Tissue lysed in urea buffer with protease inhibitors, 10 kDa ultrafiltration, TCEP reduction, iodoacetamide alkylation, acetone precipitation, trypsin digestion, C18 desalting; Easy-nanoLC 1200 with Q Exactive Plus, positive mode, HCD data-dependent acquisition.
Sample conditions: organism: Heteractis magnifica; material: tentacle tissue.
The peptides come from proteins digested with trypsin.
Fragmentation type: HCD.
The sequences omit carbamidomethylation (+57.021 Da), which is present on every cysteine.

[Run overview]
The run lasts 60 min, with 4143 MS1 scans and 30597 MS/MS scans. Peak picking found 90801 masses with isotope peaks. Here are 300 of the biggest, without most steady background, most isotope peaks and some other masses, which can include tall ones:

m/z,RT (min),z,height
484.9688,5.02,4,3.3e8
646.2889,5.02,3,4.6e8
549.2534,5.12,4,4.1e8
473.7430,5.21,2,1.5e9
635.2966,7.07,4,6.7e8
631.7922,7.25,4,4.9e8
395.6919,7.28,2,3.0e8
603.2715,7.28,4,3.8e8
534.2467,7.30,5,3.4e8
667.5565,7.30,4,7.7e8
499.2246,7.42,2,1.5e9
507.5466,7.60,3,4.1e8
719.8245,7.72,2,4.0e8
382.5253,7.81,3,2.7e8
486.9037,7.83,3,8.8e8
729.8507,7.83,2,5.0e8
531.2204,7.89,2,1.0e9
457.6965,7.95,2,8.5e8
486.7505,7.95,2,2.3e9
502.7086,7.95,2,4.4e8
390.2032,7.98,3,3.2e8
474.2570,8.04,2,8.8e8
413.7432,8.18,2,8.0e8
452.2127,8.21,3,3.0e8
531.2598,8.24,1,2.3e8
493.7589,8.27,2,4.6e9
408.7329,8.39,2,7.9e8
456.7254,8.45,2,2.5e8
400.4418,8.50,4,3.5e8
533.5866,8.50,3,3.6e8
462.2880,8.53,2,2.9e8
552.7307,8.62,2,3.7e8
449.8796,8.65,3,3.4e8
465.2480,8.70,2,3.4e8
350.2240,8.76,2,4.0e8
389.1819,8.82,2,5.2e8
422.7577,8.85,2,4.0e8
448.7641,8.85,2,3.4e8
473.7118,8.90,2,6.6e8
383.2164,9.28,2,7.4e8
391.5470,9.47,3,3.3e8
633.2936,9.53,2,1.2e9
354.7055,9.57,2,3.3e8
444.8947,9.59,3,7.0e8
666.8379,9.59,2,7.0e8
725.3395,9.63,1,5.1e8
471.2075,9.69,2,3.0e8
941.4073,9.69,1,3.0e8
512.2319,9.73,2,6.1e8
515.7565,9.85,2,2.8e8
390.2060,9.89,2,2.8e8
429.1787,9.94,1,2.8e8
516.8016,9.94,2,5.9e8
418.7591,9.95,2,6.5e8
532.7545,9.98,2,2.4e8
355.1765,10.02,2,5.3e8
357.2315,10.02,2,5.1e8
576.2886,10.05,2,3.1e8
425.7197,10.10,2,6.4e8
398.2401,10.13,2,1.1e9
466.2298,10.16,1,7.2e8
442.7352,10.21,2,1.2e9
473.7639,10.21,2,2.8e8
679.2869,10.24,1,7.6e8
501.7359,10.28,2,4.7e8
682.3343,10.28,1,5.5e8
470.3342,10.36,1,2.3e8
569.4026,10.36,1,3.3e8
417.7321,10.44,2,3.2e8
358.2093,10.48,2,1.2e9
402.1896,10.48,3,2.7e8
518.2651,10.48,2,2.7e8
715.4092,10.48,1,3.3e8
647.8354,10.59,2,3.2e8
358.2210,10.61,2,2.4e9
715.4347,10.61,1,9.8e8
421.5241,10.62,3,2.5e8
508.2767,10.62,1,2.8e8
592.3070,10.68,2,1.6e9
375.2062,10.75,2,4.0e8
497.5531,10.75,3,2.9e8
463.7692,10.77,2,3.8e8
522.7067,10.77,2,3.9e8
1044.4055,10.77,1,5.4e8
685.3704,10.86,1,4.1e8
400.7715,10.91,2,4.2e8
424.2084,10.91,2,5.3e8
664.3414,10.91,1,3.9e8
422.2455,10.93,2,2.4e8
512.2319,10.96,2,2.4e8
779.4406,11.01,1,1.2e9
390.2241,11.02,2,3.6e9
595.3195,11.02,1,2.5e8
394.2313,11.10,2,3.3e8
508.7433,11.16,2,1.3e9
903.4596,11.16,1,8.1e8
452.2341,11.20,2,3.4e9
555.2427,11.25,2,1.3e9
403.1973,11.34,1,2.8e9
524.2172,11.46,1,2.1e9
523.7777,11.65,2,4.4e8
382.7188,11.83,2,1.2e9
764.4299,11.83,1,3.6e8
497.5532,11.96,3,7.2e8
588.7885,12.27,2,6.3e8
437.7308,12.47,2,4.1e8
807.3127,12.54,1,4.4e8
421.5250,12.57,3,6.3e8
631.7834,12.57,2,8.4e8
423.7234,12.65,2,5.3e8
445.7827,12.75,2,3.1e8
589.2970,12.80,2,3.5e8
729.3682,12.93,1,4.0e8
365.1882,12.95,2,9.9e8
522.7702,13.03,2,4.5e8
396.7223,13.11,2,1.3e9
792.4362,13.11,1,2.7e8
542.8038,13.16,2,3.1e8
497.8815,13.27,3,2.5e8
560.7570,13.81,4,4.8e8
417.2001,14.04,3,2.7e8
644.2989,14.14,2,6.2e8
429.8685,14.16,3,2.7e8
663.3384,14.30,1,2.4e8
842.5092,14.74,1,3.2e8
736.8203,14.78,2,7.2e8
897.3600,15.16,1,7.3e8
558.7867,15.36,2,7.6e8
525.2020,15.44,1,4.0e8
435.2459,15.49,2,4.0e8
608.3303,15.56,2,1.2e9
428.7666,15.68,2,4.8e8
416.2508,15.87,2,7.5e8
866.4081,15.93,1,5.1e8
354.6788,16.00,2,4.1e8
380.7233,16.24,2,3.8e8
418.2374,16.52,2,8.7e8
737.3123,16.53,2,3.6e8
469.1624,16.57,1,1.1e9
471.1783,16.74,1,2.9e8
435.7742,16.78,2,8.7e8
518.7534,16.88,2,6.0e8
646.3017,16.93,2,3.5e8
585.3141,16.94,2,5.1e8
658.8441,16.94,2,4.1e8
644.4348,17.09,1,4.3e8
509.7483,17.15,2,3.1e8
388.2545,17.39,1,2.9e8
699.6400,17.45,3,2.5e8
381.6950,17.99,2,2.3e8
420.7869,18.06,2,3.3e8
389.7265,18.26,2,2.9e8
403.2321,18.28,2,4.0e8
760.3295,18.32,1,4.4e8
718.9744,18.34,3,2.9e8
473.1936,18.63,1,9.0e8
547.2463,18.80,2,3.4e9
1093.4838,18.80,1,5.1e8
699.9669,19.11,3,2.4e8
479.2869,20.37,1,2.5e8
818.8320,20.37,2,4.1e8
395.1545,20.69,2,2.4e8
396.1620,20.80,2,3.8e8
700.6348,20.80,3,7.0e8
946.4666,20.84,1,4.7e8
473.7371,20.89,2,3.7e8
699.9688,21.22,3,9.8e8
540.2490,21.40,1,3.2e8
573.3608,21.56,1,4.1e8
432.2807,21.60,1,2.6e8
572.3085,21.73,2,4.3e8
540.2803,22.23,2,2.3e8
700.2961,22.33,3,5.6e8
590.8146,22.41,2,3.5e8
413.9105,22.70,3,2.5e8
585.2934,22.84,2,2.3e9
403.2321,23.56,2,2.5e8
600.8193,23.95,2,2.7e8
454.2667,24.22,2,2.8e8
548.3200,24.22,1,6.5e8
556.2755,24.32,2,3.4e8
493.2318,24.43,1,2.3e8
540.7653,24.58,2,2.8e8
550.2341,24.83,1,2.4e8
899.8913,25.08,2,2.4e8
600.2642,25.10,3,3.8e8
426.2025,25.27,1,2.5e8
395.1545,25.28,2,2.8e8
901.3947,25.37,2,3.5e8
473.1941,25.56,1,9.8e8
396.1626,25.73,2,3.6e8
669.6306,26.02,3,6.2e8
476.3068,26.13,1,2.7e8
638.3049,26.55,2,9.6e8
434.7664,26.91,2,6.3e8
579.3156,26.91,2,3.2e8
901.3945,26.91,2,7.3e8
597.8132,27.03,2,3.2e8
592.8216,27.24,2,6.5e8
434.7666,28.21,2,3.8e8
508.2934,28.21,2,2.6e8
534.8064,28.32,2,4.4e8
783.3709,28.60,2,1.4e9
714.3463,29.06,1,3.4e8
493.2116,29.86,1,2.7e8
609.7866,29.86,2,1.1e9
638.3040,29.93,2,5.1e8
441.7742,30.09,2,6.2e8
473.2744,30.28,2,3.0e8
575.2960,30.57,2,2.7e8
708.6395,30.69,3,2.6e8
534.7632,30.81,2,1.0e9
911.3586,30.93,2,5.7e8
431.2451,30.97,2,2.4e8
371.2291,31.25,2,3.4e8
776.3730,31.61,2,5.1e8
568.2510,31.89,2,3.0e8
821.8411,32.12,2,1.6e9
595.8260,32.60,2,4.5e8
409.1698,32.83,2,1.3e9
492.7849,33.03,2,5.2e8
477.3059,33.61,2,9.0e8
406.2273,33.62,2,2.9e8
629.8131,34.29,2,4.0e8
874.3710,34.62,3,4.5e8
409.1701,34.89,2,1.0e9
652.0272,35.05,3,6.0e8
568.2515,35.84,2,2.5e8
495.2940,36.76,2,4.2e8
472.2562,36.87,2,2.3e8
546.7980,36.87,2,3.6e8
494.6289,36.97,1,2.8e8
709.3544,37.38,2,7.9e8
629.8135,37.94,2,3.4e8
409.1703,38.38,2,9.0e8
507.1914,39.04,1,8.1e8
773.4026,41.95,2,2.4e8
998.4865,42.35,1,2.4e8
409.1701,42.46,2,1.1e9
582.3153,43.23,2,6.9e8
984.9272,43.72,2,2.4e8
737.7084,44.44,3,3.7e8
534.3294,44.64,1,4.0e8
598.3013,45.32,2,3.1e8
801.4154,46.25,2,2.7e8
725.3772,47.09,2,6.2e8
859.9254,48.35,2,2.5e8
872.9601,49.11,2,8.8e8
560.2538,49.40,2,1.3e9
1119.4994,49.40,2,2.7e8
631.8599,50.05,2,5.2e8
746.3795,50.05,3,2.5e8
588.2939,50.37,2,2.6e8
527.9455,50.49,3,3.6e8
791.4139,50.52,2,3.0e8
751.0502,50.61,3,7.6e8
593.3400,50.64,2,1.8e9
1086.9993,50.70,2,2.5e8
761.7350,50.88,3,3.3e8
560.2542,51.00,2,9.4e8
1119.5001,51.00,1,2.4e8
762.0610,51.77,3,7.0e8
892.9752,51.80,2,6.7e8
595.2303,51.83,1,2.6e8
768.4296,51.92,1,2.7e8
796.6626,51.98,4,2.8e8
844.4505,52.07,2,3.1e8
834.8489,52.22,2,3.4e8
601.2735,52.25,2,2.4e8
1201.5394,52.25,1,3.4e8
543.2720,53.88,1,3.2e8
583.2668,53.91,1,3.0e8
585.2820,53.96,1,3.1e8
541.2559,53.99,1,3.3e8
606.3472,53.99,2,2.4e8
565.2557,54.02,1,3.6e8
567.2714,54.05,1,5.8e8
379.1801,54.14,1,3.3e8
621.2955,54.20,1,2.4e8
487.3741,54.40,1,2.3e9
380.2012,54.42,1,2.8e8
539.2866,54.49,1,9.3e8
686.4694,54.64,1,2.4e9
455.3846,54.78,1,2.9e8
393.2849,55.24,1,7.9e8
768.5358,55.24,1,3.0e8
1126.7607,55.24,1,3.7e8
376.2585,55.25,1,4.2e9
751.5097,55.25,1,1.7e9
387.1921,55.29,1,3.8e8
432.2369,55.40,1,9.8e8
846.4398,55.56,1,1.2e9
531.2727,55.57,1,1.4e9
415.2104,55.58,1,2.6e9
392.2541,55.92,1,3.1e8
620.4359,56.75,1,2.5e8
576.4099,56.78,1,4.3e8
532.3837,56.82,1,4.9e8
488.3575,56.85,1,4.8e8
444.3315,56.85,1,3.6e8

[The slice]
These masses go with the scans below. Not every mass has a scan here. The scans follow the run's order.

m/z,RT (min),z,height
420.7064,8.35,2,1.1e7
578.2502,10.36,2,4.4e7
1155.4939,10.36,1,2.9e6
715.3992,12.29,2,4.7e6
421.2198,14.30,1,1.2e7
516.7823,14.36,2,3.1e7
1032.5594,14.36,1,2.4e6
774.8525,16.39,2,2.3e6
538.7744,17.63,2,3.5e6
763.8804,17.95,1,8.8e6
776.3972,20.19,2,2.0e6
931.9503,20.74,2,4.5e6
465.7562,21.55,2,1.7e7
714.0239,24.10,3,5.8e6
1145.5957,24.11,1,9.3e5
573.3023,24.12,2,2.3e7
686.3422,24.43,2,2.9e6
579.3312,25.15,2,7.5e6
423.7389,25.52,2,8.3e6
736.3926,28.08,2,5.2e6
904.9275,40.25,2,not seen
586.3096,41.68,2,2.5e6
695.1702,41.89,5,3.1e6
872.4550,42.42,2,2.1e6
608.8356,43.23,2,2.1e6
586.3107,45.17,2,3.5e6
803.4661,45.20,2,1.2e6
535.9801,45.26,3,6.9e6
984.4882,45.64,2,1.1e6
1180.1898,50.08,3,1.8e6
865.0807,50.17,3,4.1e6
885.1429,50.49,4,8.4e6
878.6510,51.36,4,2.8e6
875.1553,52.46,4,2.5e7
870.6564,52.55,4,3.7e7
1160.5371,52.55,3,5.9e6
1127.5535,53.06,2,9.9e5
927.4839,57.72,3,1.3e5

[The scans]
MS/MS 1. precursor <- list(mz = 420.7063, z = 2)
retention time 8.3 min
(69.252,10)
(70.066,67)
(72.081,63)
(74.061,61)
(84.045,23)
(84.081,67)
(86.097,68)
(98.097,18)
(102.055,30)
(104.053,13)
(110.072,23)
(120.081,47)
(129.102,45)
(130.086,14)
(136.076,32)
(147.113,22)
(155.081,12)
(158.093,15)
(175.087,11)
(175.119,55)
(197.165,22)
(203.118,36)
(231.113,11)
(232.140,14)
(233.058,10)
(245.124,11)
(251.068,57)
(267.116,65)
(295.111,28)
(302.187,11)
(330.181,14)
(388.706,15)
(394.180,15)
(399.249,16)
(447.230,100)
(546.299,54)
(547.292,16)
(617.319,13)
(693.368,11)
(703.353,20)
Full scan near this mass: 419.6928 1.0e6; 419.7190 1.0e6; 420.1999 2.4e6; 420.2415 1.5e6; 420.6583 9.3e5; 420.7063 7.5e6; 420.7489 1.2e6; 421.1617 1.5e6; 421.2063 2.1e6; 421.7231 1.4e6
Suggested sequence: M(+15.99)FVGGASR
Reliability: 98%
Assigned peaks: 72.08 (immonium V) | 104.05 (immonium M) | 120.08 (immonium F) | 158.09 (y1-NH3) | 175.12 (y1) | 231.11 (b2-CH4SO) | 245.12 (y2-NH3) | 267.12 (a2) | 295.11 (b2) | 330.18 (b3-CH4SO) | 388.71 (parent-CH4SO++) | 394.18 (b3) | 447.23 (y5) | 546.30 (y6) | 693.37 (y7)

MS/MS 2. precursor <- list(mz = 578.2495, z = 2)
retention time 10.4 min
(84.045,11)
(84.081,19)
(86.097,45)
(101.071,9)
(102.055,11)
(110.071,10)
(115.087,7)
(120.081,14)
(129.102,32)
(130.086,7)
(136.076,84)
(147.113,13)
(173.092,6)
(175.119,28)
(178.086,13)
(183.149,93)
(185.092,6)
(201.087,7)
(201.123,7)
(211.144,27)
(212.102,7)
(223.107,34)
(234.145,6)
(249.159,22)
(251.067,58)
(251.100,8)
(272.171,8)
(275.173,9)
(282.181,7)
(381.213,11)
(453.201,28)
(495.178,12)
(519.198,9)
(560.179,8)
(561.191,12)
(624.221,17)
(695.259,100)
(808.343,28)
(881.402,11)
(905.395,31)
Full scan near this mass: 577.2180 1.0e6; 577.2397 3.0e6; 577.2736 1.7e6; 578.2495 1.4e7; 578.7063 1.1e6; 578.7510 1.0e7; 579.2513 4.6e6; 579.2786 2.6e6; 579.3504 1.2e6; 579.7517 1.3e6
Suggested sequence: YSPIAECCR
Reliability: 99%
Assigned peaks: 84.05 (immonium E-H2O) | 86.10 (immonium L/I) | 102.06 (immonium E) | 136.08 (immonium Y) | 173.09 (internal AE-CO) | 175.12 (y1) | 183.15 (internal PI-CO) | 185.09 (internal SP) | 201.09 (internal AE) | 211.14 (internal PI) | 223.11 (a2) | 251.10 (b2) | 282.18 (internal PIA) | 453.20 (y7++) | 495.18 (y3) | 624.22 (y4) | 695.26 (y5) | 808.34 (y6) | 905.40 (y7)

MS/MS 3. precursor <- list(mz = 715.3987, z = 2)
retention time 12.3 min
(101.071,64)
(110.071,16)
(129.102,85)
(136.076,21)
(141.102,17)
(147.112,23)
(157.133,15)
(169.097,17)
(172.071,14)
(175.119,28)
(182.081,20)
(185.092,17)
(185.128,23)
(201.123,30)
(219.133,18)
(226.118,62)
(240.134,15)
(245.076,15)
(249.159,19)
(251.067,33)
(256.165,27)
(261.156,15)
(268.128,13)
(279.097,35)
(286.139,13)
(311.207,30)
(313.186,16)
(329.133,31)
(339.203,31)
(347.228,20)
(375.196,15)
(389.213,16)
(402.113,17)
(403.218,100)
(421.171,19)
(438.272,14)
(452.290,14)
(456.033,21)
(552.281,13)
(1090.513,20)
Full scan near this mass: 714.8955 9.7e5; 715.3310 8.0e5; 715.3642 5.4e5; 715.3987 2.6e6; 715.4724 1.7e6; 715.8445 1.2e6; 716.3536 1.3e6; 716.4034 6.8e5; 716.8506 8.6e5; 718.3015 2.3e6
Suggested sequence: KEGSLGIQIQGGNK with an M+1 precursor
Reliability: 60%
Assigned peaks: 101.07 (immonium Q) | 129.10 (y1-H2O) | 147.11 (y1) | 240.13 (b2-H2O) | 261.16 (y2) | 375.20 (y4)

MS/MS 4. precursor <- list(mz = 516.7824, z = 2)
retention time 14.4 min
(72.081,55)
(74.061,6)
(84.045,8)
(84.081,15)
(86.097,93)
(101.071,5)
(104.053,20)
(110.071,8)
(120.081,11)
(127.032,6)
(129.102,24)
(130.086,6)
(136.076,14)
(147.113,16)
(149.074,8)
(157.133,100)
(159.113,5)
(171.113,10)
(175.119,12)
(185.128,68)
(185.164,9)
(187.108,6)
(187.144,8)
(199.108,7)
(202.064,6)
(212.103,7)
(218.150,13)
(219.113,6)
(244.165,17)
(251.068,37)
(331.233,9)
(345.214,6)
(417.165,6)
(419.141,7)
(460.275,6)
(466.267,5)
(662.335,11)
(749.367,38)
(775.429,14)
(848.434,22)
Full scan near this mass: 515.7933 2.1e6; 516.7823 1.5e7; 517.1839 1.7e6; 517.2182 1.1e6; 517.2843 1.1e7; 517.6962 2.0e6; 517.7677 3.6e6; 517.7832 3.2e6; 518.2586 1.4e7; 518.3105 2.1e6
Suggested sequence: ALVSSDELAK
Reliability: 99%
Assigned peaks: 72.08 (immonium V) | 84.05 (immonium E-H2O) | 84.08 (immonium K-NH3) | 86.10 (immonium L/I) | 129.10 (y1-H2O) | 130.09 (y1-NH3) | 147.11 (y1) | 157.13 (a2) | 159.11 (internal VS-CO) | 185.13 (b2) | 187.11 (internal VS) | 218.15 (y2) | 331.23 (y3) | 419.14 (internal SSDE) | 460.28 (y4) | 662.34 (y6) | 749.37 (y7) | 848.43 (y8)

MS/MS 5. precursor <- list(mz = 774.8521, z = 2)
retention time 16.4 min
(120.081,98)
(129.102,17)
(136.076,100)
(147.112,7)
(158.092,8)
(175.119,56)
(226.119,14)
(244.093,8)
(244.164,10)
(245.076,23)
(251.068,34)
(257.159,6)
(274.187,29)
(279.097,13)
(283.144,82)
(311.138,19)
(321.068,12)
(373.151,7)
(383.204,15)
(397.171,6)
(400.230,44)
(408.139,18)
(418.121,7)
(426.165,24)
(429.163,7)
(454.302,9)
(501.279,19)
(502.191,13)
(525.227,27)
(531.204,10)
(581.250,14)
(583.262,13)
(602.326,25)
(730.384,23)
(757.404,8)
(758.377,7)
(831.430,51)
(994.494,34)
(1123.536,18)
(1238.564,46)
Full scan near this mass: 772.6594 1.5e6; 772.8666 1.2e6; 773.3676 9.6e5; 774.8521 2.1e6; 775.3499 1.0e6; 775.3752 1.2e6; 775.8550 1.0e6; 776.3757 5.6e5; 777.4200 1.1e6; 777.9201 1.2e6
Suggested sequence: FYDEYTQTTPQR
Reliability: 99%
Assigned peaks: 120.08 (immonium F) | 136.08 (immonium Y) | 158.09 (y1-NH3) | 175.12 (y1) | 226.12 (internal PQ) | 245.08 (internal DE) | 279.10 (internal YD) | 283.14 (a2) | 311.14 (b2) | 383.20 (y3-NH3) | 400.23 (y3) | 408.14 (internal YDE) | 426.17 (b3) | 501.28 (y4) | 602.33 (y5) | 730.38 (y6) | 831.43 (y7) | 994.49 (y8) | 1123.54 (y9) | 1238.56 (y10)

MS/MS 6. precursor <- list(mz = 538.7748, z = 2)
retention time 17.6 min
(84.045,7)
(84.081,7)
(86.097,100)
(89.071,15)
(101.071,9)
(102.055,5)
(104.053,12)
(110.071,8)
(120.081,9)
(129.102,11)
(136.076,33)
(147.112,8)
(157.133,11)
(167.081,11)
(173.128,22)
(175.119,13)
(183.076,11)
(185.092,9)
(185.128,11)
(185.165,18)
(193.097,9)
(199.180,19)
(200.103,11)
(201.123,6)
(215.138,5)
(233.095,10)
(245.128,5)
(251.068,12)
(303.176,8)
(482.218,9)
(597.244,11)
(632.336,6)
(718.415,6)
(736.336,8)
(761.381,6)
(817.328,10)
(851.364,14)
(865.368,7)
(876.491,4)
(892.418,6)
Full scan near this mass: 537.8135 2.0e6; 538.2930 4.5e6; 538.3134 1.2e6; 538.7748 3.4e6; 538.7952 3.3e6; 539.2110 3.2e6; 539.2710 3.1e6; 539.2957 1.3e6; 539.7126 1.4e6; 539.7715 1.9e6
Suggested sequence: IAMETLDAGR
Reliability: 85%
Assigned peaks: 84.05 (immonium E-H2O) | 86.10 (immonium L/I) | 102.06 (immonium E) | 104.05 (immonium M) | 157.13 (a2) | 175.12 (y1) | 185.13 (b2) | 303.18 (y3) | 632.34 (y6) | 761.38 (y7) | 892.42 (y8)

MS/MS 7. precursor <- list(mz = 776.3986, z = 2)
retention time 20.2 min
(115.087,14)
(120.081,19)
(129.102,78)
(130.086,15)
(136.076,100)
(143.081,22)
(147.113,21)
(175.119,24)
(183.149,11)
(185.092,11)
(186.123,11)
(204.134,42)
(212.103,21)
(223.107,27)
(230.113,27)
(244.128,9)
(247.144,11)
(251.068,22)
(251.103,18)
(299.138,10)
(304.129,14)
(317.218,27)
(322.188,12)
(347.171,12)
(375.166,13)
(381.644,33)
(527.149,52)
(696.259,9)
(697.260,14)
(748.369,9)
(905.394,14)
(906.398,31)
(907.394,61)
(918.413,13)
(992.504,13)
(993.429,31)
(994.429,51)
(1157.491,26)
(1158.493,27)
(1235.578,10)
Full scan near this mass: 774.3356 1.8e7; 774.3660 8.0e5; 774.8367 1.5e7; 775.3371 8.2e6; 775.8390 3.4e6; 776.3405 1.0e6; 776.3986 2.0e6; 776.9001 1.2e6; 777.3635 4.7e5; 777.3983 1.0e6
Suggested sequence: KIE(+14.02)NCNYAVELGK
Reliability: 20%
Other candidates: KIENCNYAVE(+14.02)LGK [5%]; KLENCNYAVE(+14.02)LGK [5%]
Assigned peaks (first sequence): 129.10 (y1-H2O) | 130.09 (y1-NH3) | 136.08 (immonium Y) | 147.11 (y1) | 186.12 (y2-H2O) | 204.13 (y2) | 317.22 (y3) | 918.41 (b7-H2O) | 1235.58 (b10)

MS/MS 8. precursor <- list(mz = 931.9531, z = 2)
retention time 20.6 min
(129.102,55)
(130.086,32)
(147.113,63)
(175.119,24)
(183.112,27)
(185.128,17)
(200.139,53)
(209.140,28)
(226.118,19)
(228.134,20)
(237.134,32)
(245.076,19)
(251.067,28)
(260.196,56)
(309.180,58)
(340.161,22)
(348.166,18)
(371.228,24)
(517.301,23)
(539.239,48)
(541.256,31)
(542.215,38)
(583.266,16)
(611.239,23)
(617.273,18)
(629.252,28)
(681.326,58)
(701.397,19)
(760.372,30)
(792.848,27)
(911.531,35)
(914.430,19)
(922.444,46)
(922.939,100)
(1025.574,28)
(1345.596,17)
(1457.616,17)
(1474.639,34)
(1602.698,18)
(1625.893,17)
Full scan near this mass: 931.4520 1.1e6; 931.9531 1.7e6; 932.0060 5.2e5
Suggested sequence: QVDENPRQ(+0.98)FTEEQLK with an M+1 precursor
Reliability: 55%
Other candidates: QVDEN(+0.98)PRQFTEEQLK with an M+1 precursor [15%]
Assigned peaks (first sequence): 129.10 (y1-H2O) | 130.09 (y1-NH3) | 147.11 (y1) | 200.14 (a2) | 228.13 (b2) | 245.08 (internal DE) | 260.20 (y2) | 371.23 (y3-NH3) | 517.30 (y4) | 760.37 (y12++) | 792.85 (b13-H2O++) | 922.44 (parent-H2O++) | 922.94 (parent-NH3++) | 1345.60 (b11) | 1457.62 (b12-NH3) | 1474.64 (b12) | 1602.70 (b13)

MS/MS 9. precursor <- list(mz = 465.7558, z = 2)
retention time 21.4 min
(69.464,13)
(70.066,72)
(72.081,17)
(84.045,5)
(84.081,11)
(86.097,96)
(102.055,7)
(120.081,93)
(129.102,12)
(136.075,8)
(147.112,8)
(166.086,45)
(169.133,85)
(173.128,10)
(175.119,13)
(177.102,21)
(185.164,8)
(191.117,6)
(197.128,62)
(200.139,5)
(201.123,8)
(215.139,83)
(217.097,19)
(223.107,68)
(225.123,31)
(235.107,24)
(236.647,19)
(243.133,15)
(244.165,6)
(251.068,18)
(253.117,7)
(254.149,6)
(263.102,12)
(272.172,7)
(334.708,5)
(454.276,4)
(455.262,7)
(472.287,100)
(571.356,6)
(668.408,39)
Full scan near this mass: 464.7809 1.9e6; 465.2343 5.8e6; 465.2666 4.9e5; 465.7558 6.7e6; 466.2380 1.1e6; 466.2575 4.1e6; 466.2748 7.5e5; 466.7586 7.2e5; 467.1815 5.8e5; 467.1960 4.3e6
Suggested sequence: FDPVPTVR
Reliability: 95%
Assigned peaks: 70.07 (immonium P) | 72.08 (immonium V) | 120.08 (immonium F) | 175.12 (y1) | 235.11 (a2) | 236.65 (y4++) | 263.10 (b2) | 334.71 (y6++) | 454.28 (y4-H2O) | 455.26 (y4-NH3) | 472.29 (y4) | 571.36 (y5) | 668.41 (y6)

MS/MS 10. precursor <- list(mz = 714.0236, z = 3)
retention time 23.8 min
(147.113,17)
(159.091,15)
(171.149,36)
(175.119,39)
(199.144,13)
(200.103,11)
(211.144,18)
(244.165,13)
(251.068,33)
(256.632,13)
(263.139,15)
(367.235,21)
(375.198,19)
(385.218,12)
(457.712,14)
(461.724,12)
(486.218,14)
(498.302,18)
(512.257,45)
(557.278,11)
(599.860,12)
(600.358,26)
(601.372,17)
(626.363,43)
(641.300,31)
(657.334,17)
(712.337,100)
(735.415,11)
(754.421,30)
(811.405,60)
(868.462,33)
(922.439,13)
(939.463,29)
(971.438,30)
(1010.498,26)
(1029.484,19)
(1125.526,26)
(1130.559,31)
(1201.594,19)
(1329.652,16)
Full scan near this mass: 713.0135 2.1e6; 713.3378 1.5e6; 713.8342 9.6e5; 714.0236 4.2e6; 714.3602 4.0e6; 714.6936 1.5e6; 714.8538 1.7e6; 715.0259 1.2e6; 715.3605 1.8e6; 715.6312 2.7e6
Suggested sequence: LRDLQQNFDAQVAEHAER
Reliability: 99%
Assigned peaks: 175.12 (y1) | 200.10 (internal AQ) | 256.63 (y4++) | 375.20 (y3) | 385.22 (b3) | 461.72 (y8-NH3++) | 498.30 (b4) | 512.26 (y4) | 626.36 (b5) | 641.30 (y5) | 712.34 (y6) | 754.42 (b6) | 811.41 (y7) | 868.46 (b7) | 922.44 (y8-NH3) | 939.46 (y8) | 1010.50 (y9) | 1125.53 (y10) | 1130.56 (b9) | 1201.59 (b10) | 1329.65 (b11)

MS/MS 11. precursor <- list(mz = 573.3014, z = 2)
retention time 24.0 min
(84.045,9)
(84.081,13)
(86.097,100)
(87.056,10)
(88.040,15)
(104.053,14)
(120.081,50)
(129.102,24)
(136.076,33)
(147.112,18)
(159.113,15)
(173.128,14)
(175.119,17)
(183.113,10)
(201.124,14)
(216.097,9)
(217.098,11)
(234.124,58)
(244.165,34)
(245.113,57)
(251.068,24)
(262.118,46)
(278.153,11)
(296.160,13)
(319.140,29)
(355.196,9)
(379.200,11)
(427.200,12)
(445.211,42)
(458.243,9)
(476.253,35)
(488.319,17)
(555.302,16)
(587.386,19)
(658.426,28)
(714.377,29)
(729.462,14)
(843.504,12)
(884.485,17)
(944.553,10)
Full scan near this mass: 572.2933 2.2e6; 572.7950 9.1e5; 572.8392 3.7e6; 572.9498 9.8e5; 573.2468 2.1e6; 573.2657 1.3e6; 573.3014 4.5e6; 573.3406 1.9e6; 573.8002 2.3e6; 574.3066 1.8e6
Suggested sequence: NFGIGGDIQPK
Reliability: 99%
Assigned peaks: 84.05 (immonium Q-NH3) | 84.08 (immonium K-NH3) | 86.10 (immonium L/I) | 87.06 (a1) | 88.04 (immonium D) | 120.08 (immonium F) | 129.10 (y1-H2O) | 147.11 (y1) | 234.12 (a2) | 244.17 (y2) | 262.12 (b2) | 319.14 (b3) | 355.20 (y3-NH3) | 714.38 (y7) | 884.49 (y9)

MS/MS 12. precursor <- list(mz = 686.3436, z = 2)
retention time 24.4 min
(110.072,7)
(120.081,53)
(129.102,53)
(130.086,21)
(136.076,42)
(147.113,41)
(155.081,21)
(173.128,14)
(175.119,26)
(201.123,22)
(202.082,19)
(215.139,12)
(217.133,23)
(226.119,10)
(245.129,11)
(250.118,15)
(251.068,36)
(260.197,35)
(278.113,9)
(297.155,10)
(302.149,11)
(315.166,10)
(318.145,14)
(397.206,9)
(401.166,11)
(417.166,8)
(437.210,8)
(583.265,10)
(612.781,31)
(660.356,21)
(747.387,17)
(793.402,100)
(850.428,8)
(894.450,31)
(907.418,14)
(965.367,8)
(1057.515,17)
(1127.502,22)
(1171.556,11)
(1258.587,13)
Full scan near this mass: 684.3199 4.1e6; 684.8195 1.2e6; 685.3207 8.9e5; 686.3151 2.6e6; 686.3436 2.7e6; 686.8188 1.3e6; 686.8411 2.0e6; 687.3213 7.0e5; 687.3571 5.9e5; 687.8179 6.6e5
Suggested sequence: ISNYTPQMYVR
Reliability: 99%
Assigned peaks: 136.08 (immonium Y) | 173.13 (a2) | 175.12 (y1) | 201.12 (b2) | 297.16 (b3-H2O) | 315.17 (b3) | 397.21 (y6++) | 793.40 (y6) | 894.45 (y7) | 1057.52 (y8) | 1171.56 (y9) | 1258.59 (y10)

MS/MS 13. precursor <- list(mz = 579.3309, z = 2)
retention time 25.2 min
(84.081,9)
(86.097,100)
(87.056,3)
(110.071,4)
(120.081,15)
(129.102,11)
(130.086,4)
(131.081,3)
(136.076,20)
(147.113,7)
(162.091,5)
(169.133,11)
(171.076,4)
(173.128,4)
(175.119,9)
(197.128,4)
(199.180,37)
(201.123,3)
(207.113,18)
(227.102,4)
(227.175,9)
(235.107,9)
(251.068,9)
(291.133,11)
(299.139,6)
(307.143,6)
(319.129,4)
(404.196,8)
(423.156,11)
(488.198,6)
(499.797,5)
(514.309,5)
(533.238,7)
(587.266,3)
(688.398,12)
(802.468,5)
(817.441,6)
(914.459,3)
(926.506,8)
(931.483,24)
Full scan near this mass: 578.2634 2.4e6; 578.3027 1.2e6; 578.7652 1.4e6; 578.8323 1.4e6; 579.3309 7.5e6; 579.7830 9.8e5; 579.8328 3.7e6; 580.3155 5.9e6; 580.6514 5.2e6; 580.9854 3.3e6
Suggested sequence: IINEGTELLR
Reliability: 90%
Assigned peaks: 86.10 (immonium L/I) | 87.06 (immonium N) | 175.12 (y1) | 199.18 (a2) | 227.18 (b2) | 688.40 (y6) | 817.44 (y7) | 914.46 (y8-NH3) | 931.48 (y8)

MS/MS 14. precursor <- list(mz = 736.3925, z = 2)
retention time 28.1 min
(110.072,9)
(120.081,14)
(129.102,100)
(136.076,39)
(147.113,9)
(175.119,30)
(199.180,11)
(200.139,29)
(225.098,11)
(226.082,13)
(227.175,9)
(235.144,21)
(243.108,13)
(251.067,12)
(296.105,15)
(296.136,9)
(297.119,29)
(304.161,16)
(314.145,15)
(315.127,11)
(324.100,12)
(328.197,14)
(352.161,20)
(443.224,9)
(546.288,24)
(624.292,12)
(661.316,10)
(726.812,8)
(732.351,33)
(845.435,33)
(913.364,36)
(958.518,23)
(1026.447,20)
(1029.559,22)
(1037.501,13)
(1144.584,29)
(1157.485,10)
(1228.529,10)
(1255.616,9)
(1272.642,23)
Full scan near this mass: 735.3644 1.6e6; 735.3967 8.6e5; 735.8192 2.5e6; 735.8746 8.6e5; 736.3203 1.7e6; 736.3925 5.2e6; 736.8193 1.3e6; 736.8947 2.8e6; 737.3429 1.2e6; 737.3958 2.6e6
Suggested sequence: no reliable match

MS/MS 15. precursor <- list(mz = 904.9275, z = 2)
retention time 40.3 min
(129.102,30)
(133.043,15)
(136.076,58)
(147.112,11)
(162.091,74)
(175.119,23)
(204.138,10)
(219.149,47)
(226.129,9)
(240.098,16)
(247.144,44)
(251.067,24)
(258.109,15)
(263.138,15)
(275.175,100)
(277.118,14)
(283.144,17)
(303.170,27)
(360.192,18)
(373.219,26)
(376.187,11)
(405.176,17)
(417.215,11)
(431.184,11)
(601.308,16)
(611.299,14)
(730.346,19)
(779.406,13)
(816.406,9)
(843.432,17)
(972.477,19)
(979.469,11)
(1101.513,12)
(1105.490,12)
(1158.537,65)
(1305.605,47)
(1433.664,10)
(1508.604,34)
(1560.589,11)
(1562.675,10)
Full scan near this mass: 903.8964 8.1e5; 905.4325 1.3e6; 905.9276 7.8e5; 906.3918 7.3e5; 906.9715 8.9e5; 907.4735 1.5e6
Suggested sequence: VFEQFGEELENNPTR
Reliability: 99%
Assigned peaks: 175.12 (y1) | 219.15 (a2) | 247.14 (b2) | 373.22 (y3) | 376.19 (b3) | 405.18 (internal FEQ) | 601.31 (y5) | 730.35 (y6) | 843.43 (y7) | 972.48 (y8) | 1101.51 (y9) | 1158.54 (y10) | 1305.61 (y11) | 1433.66 (y12)

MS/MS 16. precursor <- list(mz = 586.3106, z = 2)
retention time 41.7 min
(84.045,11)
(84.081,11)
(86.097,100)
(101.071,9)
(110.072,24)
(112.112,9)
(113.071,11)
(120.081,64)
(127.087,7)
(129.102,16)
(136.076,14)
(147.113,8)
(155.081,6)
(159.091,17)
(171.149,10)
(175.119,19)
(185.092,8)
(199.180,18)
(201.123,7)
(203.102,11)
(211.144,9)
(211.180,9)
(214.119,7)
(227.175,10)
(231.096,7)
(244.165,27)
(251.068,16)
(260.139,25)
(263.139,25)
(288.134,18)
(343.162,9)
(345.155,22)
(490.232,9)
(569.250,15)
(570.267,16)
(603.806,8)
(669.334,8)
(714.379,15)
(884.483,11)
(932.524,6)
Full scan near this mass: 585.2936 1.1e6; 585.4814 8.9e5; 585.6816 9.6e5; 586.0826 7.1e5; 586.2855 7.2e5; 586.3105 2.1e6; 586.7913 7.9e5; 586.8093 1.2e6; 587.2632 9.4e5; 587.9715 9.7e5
Relative to scan 11, this peptide measures about 26.02 Da heavier. Shared peaks include scan 11's y1, y2, y7 and y9. Moved by the same mass: that scan's b2 to 288.13, b3 to 345.16.
Suggested sequence: (+26.02)-NFGIGGDIQPK
Reliability: 85%
Assigned peaks: 84.05 (immonium Q-NH3) | 84.08 (immonium K-NH3) | 86.10 (immonium L/I) | 101.07 (immonium Q) | 113.07 (a1) | 120.08 (immonium F) | 129.10 (y1-H2O) | 147.11 (y1) | 244.17 (y2) | 260.14 (a2) | 288.13 (b2) | 343.16 (internal IGGD) | 345.16 (b3) | 714.38 (y7) | 884.48 (y9)

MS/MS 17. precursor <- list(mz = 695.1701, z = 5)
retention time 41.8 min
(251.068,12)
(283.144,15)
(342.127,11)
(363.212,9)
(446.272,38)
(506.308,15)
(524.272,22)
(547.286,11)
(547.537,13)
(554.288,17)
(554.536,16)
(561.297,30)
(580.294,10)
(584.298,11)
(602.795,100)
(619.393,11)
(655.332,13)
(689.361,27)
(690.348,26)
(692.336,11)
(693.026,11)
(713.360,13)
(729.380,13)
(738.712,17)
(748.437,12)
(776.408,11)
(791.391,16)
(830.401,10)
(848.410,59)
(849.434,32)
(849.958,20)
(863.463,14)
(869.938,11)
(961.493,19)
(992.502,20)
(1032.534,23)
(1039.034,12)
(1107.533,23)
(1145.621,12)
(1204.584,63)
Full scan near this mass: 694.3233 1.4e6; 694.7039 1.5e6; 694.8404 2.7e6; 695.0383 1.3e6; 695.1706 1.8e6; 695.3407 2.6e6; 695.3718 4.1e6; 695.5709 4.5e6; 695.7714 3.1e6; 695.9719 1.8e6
Suggested sequence: TIEHGFPHKPSALAHDPQLHLLAIGTEDGTLR
Reliability: 90%
Assigned peaks: 363.21 (internal PHK) | 446.27 (y4) | 524.27 (b9++) | 561.30 (y5) | 580.29 (b16+++) | 655.33 (b18+++) | 690.35 (y6) | 693.03 (b19+++) | 738.71 (b20+++) | 776.41 (b21+++) | 791.39 (y7) | 830.40 (y8-H2O) | 848.41 (y8) | 869.94 (b16++) | 961.49 (y9) | 1032.53 (y10) | 1039.03 (b19++) | 1145.62 (y11)

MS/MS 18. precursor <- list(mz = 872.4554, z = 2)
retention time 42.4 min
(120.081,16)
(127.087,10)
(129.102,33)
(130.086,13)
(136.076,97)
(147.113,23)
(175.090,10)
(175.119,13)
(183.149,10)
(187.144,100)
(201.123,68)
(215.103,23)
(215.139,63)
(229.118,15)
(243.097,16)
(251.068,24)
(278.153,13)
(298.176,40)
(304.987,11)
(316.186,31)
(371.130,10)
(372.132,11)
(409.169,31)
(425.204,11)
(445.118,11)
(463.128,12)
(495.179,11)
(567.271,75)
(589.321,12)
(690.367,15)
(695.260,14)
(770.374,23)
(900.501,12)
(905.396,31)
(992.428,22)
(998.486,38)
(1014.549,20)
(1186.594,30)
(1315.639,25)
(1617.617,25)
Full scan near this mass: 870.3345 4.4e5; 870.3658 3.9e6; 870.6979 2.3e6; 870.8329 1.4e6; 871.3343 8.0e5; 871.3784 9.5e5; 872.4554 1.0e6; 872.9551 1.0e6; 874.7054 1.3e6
Suggested sequence: TITIEGDGGPLTAEELK
Reliability: 99%
Assigned peaks: 129.10 (y1-H2O) | 130.09 (y1-NH3) | 147.11 (y1) | 187.14 (a2) | 215.14 (b2) | 298.18 (b3-H2O) | 316.19 (b3) | 589.32 (y5) | 690.37 (y6) | 900.50 (y8) | 1014.55 (y10) | 1186.59 (y12) | 1315.64 (y13)

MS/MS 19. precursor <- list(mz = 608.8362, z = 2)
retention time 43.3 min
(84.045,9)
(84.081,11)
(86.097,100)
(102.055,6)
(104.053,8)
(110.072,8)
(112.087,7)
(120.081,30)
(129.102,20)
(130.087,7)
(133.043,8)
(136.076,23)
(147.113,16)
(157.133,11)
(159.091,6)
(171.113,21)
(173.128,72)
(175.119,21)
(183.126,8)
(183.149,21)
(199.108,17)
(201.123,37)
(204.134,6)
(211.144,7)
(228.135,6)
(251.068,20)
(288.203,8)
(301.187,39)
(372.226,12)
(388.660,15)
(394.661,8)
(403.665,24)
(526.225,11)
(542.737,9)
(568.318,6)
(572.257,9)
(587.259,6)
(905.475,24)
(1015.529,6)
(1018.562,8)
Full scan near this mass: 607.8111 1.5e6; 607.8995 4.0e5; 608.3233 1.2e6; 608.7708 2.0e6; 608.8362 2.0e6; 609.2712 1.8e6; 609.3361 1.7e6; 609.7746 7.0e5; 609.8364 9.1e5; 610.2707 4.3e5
Suggested sequence: TPISLMNELAK
Reliability: 65%
Assigned peaks: 84.05 (immonium E-H2O) | 84.08 (immonium K-NH3) | 86.10 (immonium L/I) | 102.06 (immonium E) | 104.05 (immonium M) | 129.10 (y1-H2O) | 130.09 (y1-NH3) | 147.11 (y1) | 171.11 (a2) | 199.11 (b2) | 201.12 (y2-NH3) | 905.48 (y8) | 1018.56 (y9)

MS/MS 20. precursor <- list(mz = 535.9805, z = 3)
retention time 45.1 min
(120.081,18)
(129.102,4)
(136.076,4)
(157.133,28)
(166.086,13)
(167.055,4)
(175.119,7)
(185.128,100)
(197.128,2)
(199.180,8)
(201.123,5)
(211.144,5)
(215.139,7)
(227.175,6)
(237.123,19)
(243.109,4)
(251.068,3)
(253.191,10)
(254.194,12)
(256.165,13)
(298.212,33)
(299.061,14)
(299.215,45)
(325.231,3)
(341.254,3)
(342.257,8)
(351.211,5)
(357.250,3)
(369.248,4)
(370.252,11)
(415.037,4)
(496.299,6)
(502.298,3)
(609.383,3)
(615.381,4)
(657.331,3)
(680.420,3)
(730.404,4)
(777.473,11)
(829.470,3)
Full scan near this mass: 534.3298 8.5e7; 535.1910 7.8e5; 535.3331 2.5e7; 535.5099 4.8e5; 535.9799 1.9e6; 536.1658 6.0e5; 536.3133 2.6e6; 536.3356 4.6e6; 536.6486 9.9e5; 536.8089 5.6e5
Suggested sequence: LLVNQNFPAIAIHR
Reliability: 90%
Assigned peaks: 120.08 (immonium F) | 175.12 (y1) | 199.18 (a2) | 227.18 (b2) | 496.30 (y4) | 609.38 (y5) | 680.42 (y6) | 777.47 (y7)

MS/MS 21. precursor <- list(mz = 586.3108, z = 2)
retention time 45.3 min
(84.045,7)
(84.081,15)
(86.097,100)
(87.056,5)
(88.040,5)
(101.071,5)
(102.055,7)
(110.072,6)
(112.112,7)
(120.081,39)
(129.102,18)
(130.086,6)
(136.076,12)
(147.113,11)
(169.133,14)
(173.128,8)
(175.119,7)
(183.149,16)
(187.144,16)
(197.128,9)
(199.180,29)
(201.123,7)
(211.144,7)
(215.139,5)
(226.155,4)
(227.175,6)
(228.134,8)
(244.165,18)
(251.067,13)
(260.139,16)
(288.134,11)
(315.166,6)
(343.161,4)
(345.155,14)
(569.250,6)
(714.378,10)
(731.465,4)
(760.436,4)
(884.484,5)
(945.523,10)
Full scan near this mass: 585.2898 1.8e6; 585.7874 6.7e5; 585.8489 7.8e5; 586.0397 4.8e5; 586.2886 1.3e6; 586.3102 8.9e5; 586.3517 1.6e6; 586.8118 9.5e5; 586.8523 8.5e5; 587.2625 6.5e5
The same precursor as scan 16, but 4 min later. Recurring here: that scan's b2, b3, y1, y2, y7 and y9.
Suggested sequence: (+26.02)-NFGIGGDIQPK
Reliability: 90%
Assigned peaks: 84.05 (immonium Q-NH3) | 84.08 (immonium K-NH3) | 86.10 (immonium L/I) | 87.06 (immonium N) | 88.04 (immonium D) | 101.07 (immonium Q) | 120.08 (immonium F) | 129.10 (y1-H2O) | 130.09 (y1-NH3) | 147.11 (y1) | 226.16 (y2-H2O) | 228.13 (internal GIG) | 244.17 (y2) | 260.14 (a2) | 288.13 (b2) | 343.16 (internal IGGD) | 345.16 (b3) | 714.38 (y7) | 884.48 (y9)

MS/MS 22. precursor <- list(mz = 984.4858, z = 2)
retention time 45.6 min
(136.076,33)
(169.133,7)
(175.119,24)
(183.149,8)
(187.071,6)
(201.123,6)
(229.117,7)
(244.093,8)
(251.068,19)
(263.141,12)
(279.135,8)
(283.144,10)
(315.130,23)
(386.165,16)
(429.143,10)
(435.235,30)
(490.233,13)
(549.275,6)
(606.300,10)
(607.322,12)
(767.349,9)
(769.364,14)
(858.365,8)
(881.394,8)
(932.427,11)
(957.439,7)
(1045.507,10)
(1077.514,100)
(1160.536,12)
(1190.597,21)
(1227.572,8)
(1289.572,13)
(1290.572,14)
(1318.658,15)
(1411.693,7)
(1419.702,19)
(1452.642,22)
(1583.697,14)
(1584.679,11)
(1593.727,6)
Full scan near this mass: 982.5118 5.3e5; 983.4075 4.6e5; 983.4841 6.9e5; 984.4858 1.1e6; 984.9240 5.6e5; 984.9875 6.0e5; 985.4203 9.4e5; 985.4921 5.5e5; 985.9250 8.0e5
Suggested sequence: LGTNYTQLPVNCPFSTR
Reliability: 99%
Assigned peaks: 136.08 (immonium Y) | 175.12 (y1) | 607.32 (y5) | 767.35 (y6) | 881.39 (y7) | 1077.51 (y9) | 1190.60 (y10) | 1318.66 (y11) | 1419.70 (y12)

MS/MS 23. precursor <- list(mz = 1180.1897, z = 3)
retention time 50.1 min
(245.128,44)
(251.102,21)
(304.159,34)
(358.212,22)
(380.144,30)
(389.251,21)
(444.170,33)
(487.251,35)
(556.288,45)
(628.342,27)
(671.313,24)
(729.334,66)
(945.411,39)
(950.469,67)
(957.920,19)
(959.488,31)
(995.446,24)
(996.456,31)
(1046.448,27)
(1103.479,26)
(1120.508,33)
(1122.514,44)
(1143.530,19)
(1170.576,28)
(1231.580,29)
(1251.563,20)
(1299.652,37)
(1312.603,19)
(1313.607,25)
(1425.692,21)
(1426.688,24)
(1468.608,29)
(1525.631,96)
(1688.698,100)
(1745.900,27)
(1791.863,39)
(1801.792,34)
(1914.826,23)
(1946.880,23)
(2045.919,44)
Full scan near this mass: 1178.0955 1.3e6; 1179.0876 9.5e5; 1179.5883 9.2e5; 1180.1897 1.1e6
Suggested sequence: RFYFDSETGKCTPFIYGGCEGN(+0.98)GNNFETLR with an M+1 precursor
Reliability: 90%
Assigned peaks: 245.13 (internal PF) | 358.21 (internal PFI) | 389.25 (y3) | 729.33 (b5) | 945.41 (b7) | 950.47 (y8) | 1046.45 (b8) | 1103.48 (b9) | 1122.51 (y10) | 1231.58 (b10) | 1251.56 (y11) | 1468.61 (y13) | 1525.63 (y14) | 1688.70 (y15) | 1801.79 (y16) | 2045.92 (y18)

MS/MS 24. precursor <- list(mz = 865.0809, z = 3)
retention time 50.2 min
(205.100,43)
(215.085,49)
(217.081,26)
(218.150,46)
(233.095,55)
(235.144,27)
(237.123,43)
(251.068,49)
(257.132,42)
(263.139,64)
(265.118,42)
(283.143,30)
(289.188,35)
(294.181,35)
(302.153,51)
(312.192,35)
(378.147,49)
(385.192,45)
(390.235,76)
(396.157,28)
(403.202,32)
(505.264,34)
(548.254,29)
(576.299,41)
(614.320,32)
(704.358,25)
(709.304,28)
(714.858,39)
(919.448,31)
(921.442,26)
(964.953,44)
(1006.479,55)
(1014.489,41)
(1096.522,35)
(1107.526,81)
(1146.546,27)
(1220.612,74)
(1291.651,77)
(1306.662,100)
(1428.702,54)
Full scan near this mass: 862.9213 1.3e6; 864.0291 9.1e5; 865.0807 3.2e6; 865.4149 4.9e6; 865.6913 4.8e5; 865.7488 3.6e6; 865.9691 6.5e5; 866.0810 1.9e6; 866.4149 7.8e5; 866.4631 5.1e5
Suggested sequence: AVMTYVSSYYHALTSSQQADTAAK
Reliability: 99%
Assigned peaks: 205.10 (internal MT-CO) | 215.09 (internal MT-H2O) | 217.08 (internal DT) | 218.15 (y2) | 233.10 (internal MT) | 235.14 (internal YV-CO) | 237.12 (internal TY-CO) | 263.14 (internal YV) | 265.12 (internal TY) | 289.19 (y3) | 302.15 (b3) | 378.15 (internal MTY-H2O) | 385.19 (b4-H2O) | 390.24 (y4) | 396.16 (internal MTY) | 403.20 (b4) | 505.26 (y5) | 548.25 (b5-H2O) | 576.30 (y6) | 704.36 (y7) | 714.86 (y14++) | 919.45 (y9) | 921.44 (y17++) | 964.95 (y18++) | 1006.48 (y10) | 1014.49 (y19++) | 1107.53 (y11) | 1146.55 (y21++) | 1220.61 (y12) | 1291.65 (y13) | 1428.70 (y14)

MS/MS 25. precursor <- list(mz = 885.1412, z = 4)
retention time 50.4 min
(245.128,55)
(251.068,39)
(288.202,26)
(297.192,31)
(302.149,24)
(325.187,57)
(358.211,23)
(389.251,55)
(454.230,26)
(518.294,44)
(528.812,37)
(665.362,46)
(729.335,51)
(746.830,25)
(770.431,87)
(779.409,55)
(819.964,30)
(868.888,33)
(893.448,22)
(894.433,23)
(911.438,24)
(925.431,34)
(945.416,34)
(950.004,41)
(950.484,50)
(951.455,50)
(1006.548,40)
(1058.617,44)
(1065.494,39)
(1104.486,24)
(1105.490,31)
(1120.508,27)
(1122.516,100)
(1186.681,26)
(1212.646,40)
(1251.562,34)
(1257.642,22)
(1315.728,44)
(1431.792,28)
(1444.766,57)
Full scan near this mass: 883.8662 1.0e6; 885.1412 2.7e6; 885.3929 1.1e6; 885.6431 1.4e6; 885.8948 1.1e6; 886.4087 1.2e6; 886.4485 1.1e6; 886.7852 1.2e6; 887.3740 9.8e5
Suggested sequence: RFYFDSETGKCTPFIYGGCEGNGN(+0.98)NFETLR
Reliability: 55%
Other candidates: RFYFDSETGKCTPFIYGGCEGN(+0.98)GNNFETLR [40%]
Same sequence; the site is what is uncertain.
Assigned peaks (first sequence): 245.13 (internal PF) | 288.20 (y2) | 358.21 (internal PFI) | 389.25 (y3) | 518.29 (y4) | 665.36 (y5) | 729.34 (b5) | 746.83 (b12++) | 779.41 (y6) | 868.89 (b14++) | 894.43 (y7) | 925.43 (b15++) | 945.42 (b7) | 951.46 (y8) | 1065.49 (y9) | 1105.49 (y10-NH3) | 1122.52 (y10) | 1251.56 (y11)

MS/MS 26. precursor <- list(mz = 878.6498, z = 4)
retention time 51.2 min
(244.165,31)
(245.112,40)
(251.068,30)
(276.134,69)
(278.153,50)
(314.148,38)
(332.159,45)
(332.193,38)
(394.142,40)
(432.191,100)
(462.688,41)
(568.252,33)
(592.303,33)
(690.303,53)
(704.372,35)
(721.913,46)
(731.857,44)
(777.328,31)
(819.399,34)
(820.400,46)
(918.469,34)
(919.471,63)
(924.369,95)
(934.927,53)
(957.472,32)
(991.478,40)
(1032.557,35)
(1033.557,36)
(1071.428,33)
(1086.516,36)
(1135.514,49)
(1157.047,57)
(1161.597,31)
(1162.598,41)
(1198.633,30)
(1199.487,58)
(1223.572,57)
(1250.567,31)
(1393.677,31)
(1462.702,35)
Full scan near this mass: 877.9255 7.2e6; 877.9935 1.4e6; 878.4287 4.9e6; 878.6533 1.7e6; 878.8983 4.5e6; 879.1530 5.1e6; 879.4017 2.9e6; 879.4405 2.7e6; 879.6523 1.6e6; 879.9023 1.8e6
Suggested sequence: FRCP(+15.99)EAM(+15.99)FQPSFLGMESAGIHETTYNSIMK
Reliability: 90%
Assigned peaks: 278.15 (y2) | 314.15 (internal PSF-H2O) | 332.16 (internal PSF) | 462.69 (b7++) | 592.30 (y5) | 777.33 (b6) | 924.37 (b7) | 934.93 (y17++) | 957.47 (y8) | 991.48 (y18++) | 1071.43 (b8) | 1086.52 (y9) | 1157.05 (y21++) | 1199.49 (b9) | 1223.57 (y10) | 1393.68 (y12)

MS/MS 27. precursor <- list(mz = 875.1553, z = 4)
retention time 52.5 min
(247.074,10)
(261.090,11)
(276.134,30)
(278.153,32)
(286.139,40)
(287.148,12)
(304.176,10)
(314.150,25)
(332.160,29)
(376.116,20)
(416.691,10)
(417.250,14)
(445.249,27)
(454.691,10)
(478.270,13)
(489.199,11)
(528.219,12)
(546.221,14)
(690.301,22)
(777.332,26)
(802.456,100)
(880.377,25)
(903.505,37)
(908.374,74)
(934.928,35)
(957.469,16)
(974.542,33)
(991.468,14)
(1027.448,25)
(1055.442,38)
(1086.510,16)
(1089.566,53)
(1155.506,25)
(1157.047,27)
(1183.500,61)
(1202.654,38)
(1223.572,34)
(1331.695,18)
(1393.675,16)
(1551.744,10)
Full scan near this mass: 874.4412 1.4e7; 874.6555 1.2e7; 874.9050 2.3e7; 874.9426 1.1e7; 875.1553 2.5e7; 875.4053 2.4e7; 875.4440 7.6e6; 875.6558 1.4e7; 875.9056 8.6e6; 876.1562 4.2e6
Suggested sequence: FRCPEAM(+15.99)FQPSFLGMESAGIHETTYNSIMK with an M+2 precursor
Reliability: 55%
Other candidates: FRCP(+15.99)EAMFQPSFLGMESAGIHETTYNSIMK with an M+2 precursor [35%]
Same sequence; the site is what is uncertain.
Assigned peaks (first sequence): 261.09 (internal ME) | 276.13 (internal FQ) | 278.15 (y2) | 287.15 (b2-NH3) | 304.18 (b2) | 314.15 (internal PSF-H2O) | 332.16 (internal PSF) | 454.69 (b7++) | 478.27 (y4) | 690.30 (b5) | 880.38 (a7) | 908.37 (b7) | 934.93 (y17++) | 957.47 (y8) | 991.47 (y18++) | 1027.45 (a8) | 1055.44 (b8) | 1086.51 (y9) | 1155.51 (a9) | 1157.05 (y21++) | 1183.50 (b9) | 1223.57 (y10) | 1393.68 (y12) | 1551.74 (y14)

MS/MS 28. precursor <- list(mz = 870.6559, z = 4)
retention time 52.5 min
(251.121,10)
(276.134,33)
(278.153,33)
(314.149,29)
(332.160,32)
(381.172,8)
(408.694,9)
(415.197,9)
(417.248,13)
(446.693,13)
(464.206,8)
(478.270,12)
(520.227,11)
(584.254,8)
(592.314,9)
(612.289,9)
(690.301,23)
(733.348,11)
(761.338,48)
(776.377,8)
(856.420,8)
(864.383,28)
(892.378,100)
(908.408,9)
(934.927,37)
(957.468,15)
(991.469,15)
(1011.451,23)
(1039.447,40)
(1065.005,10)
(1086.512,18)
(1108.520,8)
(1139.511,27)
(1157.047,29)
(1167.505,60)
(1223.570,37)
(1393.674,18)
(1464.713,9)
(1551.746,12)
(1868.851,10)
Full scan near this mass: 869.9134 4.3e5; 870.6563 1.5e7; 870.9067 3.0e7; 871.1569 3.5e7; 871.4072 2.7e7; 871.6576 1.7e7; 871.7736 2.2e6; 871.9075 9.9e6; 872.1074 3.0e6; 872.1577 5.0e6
Relative to scan 26, the neutral mass is about 31.98 Da lighter. The peaks in common include that scan's y5, y8, y9, y10, y12, y17++, y18++ and y21++. Moved by the same mass, divided by the ion's charge: that scan's b7 to 892.38, b7++ to 446.69, b8 to 1039.45, b9 to 1167.51.
Suggested sequence: FRCPEAMFQPSFLGMESAGIHETTYNSIMK
Reliability: 99%
Assigned peaks: 276.13 (internal FQ) | 278.15 (y2) | 314.15 (internal PSF-H2O) | 332.16 (internal PSF) | 381.17 (b6++) | 446.69 (b7++) | 464.21 (b3) | 478.27 (y4) | 520.23 (b8++) | 584.25 (b9++) | 592.31 (y5) | 612.29 (y10++) | 690.30 (b5) | 733.35 (a6) | 761.34 (b6) | 776.38 (y14++) | 856.42 (y7) | 864.38 (a7) | 892.38 (b7) | 934.93 (y17++) | 957.47 (y8) | 991.47 (y18++) | 1011.45 (a8) | 1039.45 (b8) | 1065.01 (y19++) | 1086.51 (y9) | 1108.52 (y20++) | 1139.51 (a9) | 1157.05 (y21++) | 1167.51 (b9) | 1223.57 (y10) | 1393.67 (y12) | 1464.71 (y13) | 1551.75 (y14) | 1868.85 (y17)

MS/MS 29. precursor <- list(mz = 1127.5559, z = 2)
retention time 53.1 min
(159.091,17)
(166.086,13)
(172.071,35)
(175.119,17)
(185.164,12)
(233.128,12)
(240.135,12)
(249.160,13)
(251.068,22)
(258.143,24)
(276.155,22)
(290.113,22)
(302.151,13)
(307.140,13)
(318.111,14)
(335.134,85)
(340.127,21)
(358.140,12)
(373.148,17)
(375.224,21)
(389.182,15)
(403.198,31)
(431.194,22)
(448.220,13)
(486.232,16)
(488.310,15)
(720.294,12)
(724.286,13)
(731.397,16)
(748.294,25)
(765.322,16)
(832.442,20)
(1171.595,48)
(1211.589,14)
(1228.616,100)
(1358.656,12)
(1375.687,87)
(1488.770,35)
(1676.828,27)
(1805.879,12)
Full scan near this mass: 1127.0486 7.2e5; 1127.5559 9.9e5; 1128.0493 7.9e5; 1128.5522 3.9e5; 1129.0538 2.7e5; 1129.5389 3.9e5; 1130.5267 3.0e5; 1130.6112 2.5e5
Suggested sequence: GNYLEGMIFGPNQTNELVEK with an M+1 precursor
Reliability: 90%
Assigned peaks: 172.07 (b2) | 258.14 (y2-H2O) | 276.16 (y2) | 302.15 (internal GMI) | 307.14 (a3) | 318.11 (b3-NH3) | 335.13 (b3) | 375.22 (y3) | 431.19 (b4-NH3) | 448.22 (b4) | 488.31 (y4) | 731.40 (y6) | 748.29 (b7-NH3) | 765.32 (b7) | 832.44 (y7) | 1171.60 (y10) | 1211.59 (y11-NH3) | 1228.62 (y11) | 1358.66 (y12-NH3) | 1375.69 (y12) | 1488.77 (y13) | 1676.83 (y15) | 1805.88 (y16)

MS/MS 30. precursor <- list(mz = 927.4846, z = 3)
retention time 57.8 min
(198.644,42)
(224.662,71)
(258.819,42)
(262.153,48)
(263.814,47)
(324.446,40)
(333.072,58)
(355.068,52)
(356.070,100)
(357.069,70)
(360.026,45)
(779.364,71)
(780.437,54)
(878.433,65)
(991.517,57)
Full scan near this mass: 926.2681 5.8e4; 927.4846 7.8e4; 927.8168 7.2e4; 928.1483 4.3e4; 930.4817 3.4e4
Suggested sequence: no reliable match

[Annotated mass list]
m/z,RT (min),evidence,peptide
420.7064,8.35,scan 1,M(+15.99)FVGGASR
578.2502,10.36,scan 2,YSPIAECCR
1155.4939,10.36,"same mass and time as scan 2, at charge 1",YSPIAECCR
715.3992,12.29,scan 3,KEGSLGIQIQGGNK with an M+1 precursor (uncertain)
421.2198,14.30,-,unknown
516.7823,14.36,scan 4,ALVSSDELAK
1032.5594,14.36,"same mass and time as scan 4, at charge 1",ALVSSDELAK
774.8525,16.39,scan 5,FYDEYTQTTPQR
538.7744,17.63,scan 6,IAMETLDAGR
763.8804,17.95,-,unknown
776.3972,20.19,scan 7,KIE(+14.02)NCNYAVELGK (only a guess)
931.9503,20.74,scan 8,QVDENPRQ(+0.98)FTEEQLK with an M+1 precursor (uncertain)
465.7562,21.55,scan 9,FDPVPTVR
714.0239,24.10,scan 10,LRDLQQNFDAQVAEHAER
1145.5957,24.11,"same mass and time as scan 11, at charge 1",NFGIGGDIQPK
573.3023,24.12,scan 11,NFGIGGDIQPK
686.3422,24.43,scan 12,ISNYTPQMYVR
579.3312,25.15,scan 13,IINEGTELLR
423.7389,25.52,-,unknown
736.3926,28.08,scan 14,unknown
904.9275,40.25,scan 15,VFEQFGEELENNPTR
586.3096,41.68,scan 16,(+26.02)-NFGIGGDIQPK
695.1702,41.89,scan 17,TIEHGFPHKPSALAHDPQLHLLAIGTEDGTLR
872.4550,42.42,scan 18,TITIEGDGGPLTAEELK
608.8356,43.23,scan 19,TPISLMNELAK (uncertain)
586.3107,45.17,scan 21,(+26.02)-NFGIGGDIQPK
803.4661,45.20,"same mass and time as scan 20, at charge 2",LLVNQNFPAIAIHR
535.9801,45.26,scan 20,LLVNQNFPAIAIHR
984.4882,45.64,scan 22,LGTNYTQLPVNCPFSTR
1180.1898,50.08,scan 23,RFYFDSETGKCTPFIYGGCEGN(+0.98)GNNFETLR with an M+1 precursor
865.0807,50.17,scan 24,AVMTYVSSYYHALTSSQQADTAAK
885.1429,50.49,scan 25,RFYFDSETGKCTPFIYGGCEGNGN(+0.98)NFETLR (site uncertain)
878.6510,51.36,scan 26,FRCP(+15.99)EAM(+15.99)FQPSFLGMESAGIHETTYNSIMK
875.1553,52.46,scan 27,FRCPEAM(+15.99)FQPSFLGMESAGIHETTYNSIMK with an M+2 precursor (site uncertain)
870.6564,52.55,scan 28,FRCPEAMFQPSFLGMESAGIHETTYNSIMK
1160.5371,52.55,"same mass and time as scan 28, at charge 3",FRCPEAMFQPSFLGMESAGIHETTYNSIMK
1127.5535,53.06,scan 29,GNYLEGMIFGPNQTNELVEK with an M+1 precursor
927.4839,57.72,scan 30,unknown